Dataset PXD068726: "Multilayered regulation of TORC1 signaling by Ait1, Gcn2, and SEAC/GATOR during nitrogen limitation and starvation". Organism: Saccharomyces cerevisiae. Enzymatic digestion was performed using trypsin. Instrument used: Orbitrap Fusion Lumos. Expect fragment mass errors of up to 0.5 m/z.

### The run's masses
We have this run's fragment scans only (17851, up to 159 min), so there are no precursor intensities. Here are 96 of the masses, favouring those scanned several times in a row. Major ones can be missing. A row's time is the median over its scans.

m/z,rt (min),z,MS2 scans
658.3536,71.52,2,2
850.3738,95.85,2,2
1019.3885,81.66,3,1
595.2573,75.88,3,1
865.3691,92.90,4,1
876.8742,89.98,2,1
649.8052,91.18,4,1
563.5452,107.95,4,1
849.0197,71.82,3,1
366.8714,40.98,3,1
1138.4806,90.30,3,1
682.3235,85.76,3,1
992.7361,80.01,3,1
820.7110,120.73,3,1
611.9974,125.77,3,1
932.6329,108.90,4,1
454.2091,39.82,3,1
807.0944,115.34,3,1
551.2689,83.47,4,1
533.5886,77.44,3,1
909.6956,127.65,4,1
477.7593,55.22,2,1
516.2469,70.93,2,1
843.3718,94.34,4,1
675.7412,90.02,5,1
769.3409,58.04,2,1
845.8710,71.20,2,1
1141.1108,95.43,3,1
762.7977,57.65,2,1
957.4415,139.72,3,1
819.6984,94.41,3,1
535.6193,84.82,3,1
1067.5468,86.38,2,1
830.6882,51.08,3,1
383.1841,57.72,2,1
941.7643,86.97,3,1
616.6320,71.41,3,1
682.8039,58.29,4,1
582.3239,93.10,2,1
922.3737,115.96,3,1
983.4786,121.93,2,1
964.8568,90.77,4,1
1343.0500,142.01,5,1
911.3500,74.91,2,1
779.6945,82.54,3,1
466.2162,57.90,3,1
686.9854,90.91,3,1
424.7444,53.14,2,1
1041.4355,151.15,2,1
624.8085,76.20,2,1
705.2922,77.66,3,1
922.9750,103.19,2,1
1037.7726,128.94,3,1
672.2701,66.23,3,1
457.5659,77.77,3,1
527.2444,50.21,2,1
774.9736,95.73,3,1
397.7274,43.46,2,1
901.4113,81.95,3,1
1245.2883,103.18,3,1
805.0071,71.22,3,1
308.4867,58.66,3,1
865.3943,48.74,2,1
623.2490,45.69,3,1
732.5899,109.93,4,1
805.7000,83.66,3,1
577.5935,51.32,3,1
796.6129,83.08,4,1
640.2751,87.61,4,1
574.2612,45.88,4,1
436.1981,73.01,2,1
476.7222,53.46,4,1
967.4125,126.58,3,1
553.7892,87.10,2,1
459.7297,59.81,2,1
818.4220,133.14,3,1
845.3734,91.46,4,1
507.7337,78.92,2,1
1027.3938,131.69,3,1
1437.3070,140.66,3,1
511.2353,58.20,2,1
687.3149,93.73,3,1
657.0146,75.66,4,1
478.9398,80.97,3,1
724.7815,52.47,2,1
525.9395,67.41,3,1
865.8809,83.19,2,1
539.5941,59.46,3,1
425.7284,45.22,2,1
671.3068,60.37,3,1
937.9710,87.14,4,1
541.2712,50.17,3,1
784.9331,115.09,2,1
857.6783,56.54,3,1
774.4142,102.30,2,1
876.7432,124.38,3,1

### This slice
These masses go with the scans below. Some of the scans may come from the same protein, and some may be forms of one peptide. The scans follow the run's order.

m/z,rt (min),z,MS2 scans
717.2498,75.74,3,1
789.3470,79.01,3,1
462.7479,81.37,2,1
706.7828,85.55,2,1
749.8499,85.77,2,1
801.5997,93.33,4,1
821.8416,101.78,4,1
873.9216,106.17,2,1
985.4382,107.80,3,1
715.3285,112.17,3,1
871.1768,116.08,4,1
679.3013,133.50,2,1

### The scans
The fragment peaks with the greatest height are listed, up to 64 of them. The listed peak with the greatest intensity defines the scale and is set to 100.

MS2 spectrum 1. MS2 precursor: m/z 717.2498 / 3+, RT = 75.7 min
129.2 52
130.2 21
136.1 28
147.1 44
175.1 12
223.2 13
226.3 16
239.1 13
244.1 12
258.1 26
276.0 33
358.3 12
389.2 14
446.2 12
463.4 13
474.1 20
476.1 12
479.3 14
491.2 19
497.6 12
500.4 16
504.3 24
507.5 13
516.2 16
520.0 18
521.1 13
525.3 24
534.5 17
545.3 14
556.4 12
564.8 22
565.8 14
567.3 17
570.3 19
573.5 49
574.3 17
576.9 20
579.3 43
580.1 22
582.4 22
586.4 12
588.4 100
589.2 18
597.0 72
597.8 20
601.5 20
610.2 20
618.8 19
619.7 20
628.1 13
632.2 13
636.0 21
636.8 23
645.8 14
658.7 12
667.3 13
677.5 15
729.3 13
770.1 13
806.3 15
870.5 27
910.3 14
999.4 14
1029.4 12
Best candidate: unidentified

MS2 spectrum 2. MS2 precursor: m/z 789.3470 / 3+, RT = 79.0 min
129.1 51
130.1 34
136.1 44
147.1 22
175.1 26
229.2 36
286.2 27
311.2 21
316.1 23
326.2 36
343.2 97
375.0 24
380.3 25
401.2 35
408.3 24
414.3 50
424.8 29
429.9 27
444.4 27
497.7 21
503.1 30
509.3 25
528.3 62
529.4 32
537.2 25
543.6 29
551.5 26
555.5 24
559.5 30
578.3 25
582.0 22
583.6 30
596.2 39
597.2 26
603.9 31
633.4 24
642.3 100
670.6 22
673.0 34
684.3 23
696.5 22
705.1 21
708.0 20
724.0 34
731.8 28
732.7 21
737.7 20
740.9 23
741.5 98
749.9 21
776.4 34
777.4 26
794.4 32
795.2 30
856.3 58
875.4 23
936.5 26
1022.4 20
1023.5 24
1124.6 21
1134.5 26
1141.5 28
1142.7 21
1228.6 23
Best candidate: NEQHSPTVESS[Phospho]SFDVNNAPAR, possible / NEQHSPTVESSS[Phospho]FDVNNAPAR, unlikely / NEQHSPTVES[Phospho]SSFDVNNAPAR, unlikely
Localization is not certain.
Protein: Protein RCR2 (RCR2, Q03446)
Interpreted peaks, taking the likeliest candidate:
175.1  y1
343.2  y3
414.3  y4
528.3  y5
642.3  y6
741.5  y7
856.3  y8
673.0  y12²⁺
509.3  b4
596.2  b5
794.4  b7
1022.4  b9
555.5  b10²⁺
229.2  y2-NH3
326.2  y3-NH3
578.3  b5-H2O
875.4  b8-H2O
633.4  b12-H3PO4²⁺
737.7  y13²⁺ or y14-H3PO4²⁺

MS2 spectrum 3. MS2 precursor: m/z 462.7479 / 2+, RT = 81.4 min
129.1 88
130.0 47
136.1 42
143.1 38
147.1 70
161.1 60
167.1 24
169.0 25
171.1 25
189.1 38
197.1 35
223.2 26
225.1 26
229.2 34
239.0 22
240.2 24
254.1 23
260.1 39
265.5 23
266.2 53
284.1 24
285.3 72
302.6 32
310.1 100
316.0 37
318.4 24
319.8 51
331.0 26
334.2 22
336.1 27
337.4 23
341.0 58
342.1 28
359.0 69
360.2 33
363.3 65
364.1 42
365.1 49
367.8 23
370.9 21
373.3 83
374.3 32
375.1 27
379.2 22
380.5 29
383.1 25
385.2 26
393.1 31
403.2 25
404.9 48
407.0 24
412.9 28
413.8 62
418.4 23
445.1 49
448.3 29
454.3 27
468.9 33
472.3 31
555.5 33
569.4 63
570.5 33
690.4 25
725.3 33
Best candidate: TSS[Phospho]PVLLK, probable / TS[Phospho]SPVLLK, unlikely
Localization is not certain.
Protein: Tyrosine-protein phosphatase 3 (PTP3, P40048)
Interpreted peaks, taking the likeliest candidate:
147.1  y1
260.1  y2
373.3  y3
472.3  y4
569.4  y5
285.3  y5²⁺
189.1  b2
129.1  y1-H2O
171.1  b2-H2O
161.1  a2
413.8  precursor-H3PO4²⁺

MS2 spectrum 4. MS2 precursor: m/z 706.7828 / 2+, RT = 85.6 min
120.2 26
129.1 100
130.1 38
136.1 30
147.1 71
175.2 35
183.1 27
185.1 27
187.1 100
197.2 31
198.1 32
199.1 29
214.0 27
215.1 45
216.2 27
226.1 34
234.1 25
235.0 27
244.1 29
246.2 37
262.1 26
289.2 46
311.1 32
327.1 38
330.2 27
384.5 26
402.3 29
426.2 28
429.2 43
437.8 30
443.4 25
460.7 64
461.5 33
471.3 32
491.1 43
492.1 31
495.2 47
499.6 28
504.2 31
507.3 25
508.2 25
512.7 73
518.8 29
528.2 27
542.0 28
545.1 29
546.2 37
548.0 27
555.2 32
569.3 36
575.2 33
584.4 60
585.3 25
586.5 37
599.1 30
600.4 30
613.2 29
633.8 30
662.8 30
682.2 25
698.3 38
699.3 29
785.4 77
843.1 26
Best candidate: SSSS[Phospho]TSNLS[Phospho]LNR, unlikely / SS[Phospho]SSTSNLS[Phospho]LNR, unlikely / S[Phospho]SSSTSNLS[Phospho]LNR, unlikely / SSS[Phospho]STSNLS[Phospho]LNR, unlikely
Localization is not certain.
Protein: Regulator of calcineurin 2 (RCN2, Q12044)
Interpreted peaks, taking the likeliest candidate:
289.2  y2
402.3  y3
569.3  y4
262.1  b3
429.2  b4
471.3  y4-H3PO4
584.4  y5-H3PO4
785.4  y7-H3PO4
244.1  b3-H2O
147.1  a2
234.1  a3
175.2  y1 or b2
585.3  y5-H3PO4 M+1

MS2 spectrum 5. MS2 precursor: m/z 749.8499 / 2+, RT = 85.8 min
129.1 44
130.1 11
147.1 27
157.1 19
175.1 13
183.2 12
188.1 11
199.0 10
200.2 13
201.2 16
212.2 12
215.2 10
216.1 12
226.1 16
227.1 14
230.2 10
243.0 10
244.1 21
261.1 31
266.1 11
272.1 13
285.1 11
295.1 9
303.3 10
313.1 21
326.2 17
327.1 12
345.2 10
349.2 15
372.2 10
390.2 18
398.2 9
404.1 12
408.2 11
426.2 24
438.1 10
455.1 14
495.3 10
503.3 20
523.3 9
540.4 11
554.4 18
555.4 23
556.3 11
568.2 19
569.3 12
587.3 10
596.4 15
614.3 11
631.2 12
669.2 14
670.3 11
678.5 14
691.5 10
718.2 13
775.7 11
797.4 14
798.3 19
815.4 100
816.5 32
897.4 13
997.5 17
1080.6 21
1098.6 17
Best candidate: SSQTS[Phospho]LPSQLENK, confident
Protein: Regulator of calcineurin 2 (RCN2, Q12044)
Interpreted peaks:
147.1  y1
261.1  y2
390.2  y3
503.3  y4
718.2  y6
815.4  y7
408.2  y7²⁺
175.1  b2
303.3  b3
404.1  b4
129.1  y1-H2O
372.2  y3-H2O
797.4  y7-H2O
997.5  y9-H3PO4
1098.6  y10-H3PO4
157.1  b2-H2O
285.1  b3-H2O
816.5  y7 M+1

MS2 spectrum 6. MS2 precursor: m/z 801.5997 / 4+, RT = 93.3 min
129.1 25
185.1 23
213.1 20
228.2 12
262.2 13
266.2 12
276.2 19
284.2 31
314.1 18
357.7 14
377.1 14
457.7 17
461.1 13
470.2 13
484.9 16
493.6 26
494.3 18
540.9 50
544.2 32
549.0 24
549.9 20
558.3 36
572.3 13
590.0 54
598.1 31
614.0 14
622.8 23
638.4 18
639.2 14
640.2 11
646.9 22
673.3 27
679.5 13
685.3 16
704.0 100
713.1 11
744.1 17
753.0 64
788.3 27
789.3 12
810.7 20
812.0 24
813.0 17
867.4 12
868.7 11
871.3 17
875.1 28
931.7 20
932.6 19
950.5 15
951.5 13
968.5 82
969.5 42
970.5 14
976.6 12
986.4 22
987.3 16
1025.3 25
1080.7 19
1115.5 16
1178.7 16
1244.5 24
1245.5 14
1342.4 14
Best candidate: ARSNDEDT[Phospho]DEELEDFNFKPGSSGIADHK, confident
Protein: Serine/threonine-protein phosphatase PP2A-2 catalytic subunit (PPH22, P23595)
Interpreted peaks:
284.2  y2
470.2  y4
968.5  y10
549.0  y11²⁺
753.0  y14²⁺
810.7  y15²⁺
540.9  y15³⁺
931.7  y17²⁺
228.2  b2
544.2  b5
673.3  b6
788.3  b7
1342.4  b11
129.1  y1-H2O
266.2  y2-H2O
950.5  y10-H2O
986.4  b9-H3PO4
493.6  b9-H3PO4²⁺
1115.5  b10-H3PO4
558.3  b10-H3PO4²⁺
1244.5  b11-H3PO4
622.8  b11-H3PO4²⁺ or y12²⁺
679.5  b12-H3PO4²⁺ or y13²⁺
744.1  b13-H3PO4²⁺ or y14-H2O²⁺
871.3  b8-H3PO4 or y9
875.1  y16²⁺ or b15-H3PO4²⁺
789.3  b7 M+1
969.5  y10 M+1
987.3  b9-H3PO4 M+1
1245.5  b11-H3PO4 M+1

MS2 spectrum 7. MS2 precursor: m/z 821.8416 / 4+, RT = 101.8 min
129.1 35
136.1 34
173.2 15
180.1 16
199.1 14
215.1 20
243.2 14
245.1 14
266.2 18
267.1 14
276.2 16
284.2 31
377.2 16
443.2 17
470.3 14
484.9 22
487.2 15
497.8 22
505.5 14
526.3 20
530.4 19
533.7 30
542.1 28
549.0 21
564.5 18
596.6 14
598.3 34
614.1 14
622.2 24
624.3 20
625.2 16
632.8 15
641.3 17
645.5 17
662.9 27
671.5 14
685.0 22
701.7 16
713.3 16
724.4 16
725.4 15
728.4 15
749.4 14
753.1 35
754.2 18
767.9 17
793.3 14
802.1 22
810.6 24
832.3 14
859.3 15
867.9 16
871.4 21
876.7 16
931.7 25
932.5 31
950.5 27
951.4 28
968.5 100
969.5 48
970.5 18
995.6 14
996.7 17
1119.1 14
Best candidate: ARS[Phospho]NDEDT[Phospho]DEELEDFNFKPGSSGIADHK via the M+1 peak, confident
Protein: Serine/threonine-protein phosphatase PP2A-2 catalytic subunit (PPH22, P23595)
Interpreted peaks:
284.2  y2
470.3  y4
871.4  y9
968.5  y10
484.9  y10²⁺
549.0  y11²⁺
753.1  y14²⁺
810.6  y15²⁺
931.7  y17²⁺
624.3  b5
129.1  y1-H2O
266.2  y2-H2O
950.5  y10-H2O
526.3  b5-H3PO4
533.7  b9-H3PO4²⁺
598.3  b10-H3PO4²⁺
662.9  b11-H3PO4²⁺
377.2  b6²⁺ or b3-H2O
951.4  b8-H3PO4 or y10-NH3
969.5  y10 M+1

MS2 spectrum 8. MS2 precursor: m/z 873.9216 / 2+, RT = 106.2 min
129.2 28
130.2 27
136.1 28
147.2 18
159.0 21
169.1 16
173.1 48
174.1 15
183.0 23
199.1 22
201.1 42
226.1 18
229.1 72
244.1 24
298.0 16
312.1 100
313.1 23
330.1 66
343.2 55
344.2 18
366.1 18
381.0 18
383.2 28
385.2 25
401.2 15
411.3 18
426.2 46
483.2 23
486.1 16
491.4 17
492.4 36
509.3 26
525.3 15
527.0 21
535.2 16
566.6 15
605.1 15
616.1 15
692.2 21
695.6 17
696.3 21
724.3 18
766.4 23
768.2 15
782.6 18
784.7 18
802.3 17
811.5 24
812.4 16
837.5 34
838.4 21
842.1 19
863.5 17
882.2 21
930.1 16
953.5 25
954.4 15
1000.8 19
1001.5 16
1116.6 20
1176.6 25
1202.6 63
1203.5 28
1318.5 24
Best candidate: LDTVSDYAASVTT[Phospho]PVK, probable
Protein: Outer kinetochore KNL1 complex subunit SPC105 (SPC105, P53148)
Interpreted peaks:
147.2  y1
343.2  y3
724.3  y6
811.5  y7
953.5  y9
1116.6  y10
1318.5  y12
229.1  b2
330.1  b3
129.2  y1-H2O
426.2  y4-H3PO4
312.1  b3-H2O
411.3  b4-H2O
201.1  a2
401.2  a4
766.4  a7
136.1  immonium Y
954.4  y9 M+1

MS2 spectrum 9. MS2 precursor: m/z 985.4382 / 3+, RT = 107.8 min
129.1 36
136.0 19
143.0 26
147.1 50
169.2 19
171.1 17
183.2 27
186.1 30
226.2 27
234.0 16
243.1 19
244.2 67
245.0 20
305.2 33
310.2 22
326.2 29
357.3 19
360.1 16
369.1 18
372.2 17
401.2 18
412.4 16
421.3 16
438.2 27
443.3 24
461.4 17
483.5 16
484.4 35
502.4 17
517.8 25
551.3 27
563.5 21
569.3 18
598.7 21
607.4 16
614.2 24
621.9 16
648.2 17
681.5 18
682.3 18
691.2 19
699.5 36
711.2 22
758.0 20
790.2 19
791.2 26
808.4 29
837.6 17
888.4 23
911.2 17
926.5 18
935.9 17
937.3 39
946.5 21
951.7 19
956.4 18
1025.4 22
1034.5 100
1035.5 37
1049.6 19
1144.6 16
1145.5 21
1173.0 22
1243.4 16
Best candidate: GQS[Phospho]ALNRDNSFAS[Phospho]INGQPEQELQYK, possible / GQSALNRDNS[Phospho]FAS[Phospho]INGQPEQELQYK, unlikely / GQS[Phospho]ALNRDNS[Phospho]FASINGQPEQELQYK, unlikely
Localization is not certain.
Protein: Histone chaperone RTT106 (RTT106, P40161)
Interpreted peaks, taking the likeliest candidate:
147.1  y1
310.2  y2
438.2  y3
551.3  y4
808.4  y6
937.3  y7
1034.5  y8
517.8  y8²⁺
186.1  b2
129.1  y1-H2O
1144.6  y9-H2O
911.2  y16-H3PO4²⁺
326.2  b4-H3PO4 or b6²⁺
136.0  immonium Y
1035.5  y8 M+1

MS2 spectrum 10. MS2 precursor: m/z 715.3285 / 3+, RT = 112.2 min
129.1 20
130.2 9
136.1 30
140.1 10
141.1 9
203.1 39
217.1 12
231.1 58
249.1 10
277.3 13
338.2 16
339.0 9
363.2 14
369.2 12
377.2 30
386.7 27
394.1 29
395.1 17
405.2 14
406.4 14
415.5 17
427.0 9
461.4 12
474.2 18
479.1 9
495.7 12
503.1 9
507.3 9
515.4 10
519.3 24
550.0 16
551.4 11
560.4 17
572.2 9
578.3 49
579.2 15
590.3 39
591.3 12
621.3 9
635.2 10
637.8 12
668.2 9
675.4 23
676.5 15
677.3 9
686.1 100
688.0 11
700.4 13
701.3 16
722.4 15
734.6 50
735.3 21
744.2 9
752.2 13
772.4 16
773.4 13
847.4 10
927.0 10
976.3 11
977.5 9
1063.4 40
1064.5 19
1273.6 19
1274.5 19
Best candidate: TEYLAPPPLSEEQASS[Phospho]TDK via the M+1 peak, likely / TEYLAPPPLSEEQAS[Phospho]STDK via the M+1 peak, unlikely
Localization is not certain.
Protein: Protein RCR2 (RCR2, Q03446)
Interpreted peaks, taking the likeliest candidate:
363.2  y3
637.8  y11²⁺
231.1  b2
394.1  b3
507.3  b4
578.3  b5
675.4  b6
772.4  b7
129.1  y1-H2O
519.3  y5-H3PO4
590.3  y6-H3PO4
847.4  y8-H3PO4
1063.4  y10-H3PO4
1273.6  y12-H3PO4
560.4  b5-H2O
203.1  a2
686.1  y13-H3PO4²⁺ or y12²⁺
734.6  y14-H3PO4²⁺ or y13²⁺
136.1  immonium Y
579.2  b5 M+1
591.3  y6-H3PO4 M+1
1064.5  y10-H3PO4 M+1

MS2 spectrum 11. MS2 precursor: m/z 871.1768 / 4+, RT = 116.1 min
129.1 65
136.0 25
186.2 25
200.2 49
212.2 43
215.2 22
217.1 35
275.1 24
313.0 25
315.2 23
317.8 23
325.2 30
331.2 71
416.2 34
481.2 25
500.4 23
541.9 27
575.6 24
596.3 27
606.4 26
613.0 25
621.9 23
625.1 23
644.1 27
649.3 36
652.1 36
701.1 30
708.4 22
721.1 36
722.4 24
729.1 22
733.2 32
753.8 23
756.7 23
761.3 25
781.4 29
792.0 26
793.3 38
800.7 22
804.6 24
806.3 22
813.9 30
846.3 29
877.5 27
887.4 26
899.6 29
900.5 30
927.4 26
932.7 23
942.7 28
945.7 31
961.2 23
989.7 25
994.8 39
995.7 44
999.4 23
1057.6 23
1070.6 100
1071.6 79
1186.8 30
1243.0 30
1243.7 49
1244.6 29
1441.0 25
Best candidate: TDNIEDPNLSS[Phospho]NITFDGKPTATPSPFRPLEK, possible / TDNIEDPNLS[Phospho]SNITFDGKPTATPSPFRPLEK, possible
Localization is not certain.
Protein: Nucleoporin NUP53 (NUP53, Q03790)
Interpreted peaks, taking the likeliest candidate:
1070.6  y9
621.9  y11²⁺
1441.0  y13
721.1  y13²⁺
813.9  y15²⁺
994.8  y18²⁺
217.1  b2
331.2  b3
129.1  y1-H2O
1186.8  y22-H3PO4²⁺
1071.6  y9 M+1

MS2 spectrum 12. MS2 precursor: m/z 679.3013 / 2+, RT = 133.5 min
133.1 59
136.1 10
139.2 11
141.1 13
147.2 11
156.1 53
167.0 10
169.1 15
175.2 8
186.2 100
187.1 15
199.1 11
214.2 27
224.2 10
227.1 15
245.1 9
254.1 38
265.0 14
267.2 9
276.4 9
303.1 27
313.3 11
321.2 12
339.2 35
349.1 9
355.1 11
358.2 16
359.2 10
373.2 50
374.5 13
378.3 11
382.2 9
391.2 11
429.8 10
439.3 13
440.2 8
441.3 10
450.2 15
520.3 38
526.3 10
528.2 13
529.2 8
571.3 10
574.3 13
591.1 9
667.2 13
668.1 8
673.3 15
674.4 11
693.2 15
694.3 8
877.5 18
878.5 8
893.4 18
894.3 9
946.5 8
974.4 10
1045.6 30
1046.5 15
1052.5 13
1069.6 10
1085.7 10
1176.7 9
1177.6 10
Best candidate: S[Phospho]PSITVNEFFH, probable
Protein: Regulator of calcineurin 2 (RCN2, Q12044)
Interpreted peaks:
156.1  y1
303.1  y2
450.2  y3
693.2  y5
893.4  y7
265.0  b2
167.0  b2-H3PO4
254.1  b3-H3PO4
694.3  y5 M+1
894.3  y7 M+1

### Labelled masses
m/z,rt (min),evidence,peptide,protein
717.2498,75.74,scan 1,unknown,-
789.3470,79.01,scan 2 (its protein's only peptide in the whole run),NEQHSPTVESS[Phospho]SFDVNNAPAR (site uncertain),RCR2 (rests on one peptide)
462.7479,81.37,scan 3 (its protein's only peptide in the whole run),TSS[Phospho]PVLLK (site uncertain),PTP3 (rests on one peptide)
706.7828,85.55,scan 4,SSSS[Phospho]TSNLS[Phospho]LNR (site uncertain),RCN2
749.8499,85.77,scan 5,SSQTS[Phospho]LPSQLENK,RCN2
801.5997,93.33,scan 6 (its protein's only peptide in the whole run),ARSNDEDT[Phospho]DEELEDFNFKPGSSGIADHK,PPH22 (rests on one peptide)
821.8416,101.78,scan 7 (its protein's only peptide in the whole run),ARS[Phospho]NDEDT[Phospho]DEELEDFNFKPGSSGIADHK via the M+1 peak,PPH22 (rests on one peptide)
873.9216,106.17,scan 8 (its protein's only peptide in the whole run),LDTVSDYAASVTT[Phospho]PVK,SPC105 (rests on one peptide)
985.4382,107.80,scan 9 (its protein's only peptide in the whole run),GQS[Phospho]ALNRDNSFAS[Phospho]INGQPEQELQYK (site uncertain),RTT106 (rests on one peptide)
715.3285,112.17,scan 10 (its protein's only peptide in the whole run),TEYLAPPPLSEEQASS[Phospho]TDK via the M+1 peak (site uncertain),RCR2 (rests on one peptide)
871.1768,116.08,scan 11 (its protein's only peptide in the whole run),TDNIEDPNLSS[Phospho]NITFDGKPTATPSPFRPLEK (site uncertain),NUP53 (rests on one peptide)
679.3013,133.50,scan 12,S[Phospho]PSITVNEFFH,RCN2

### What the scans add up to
- Scans 2 and 10: 2 peptides of Protein RCR2 (RCR2, Q03446). These scans cover residues 129-147 and 185-205 of its 210 residues.
- Scans 4, 5 and 12: 3 peptides of Regulator of calcineurin 2 (RCN2, Q12044). These scans cover residues 185-209 and 255-265 of its 265 residues.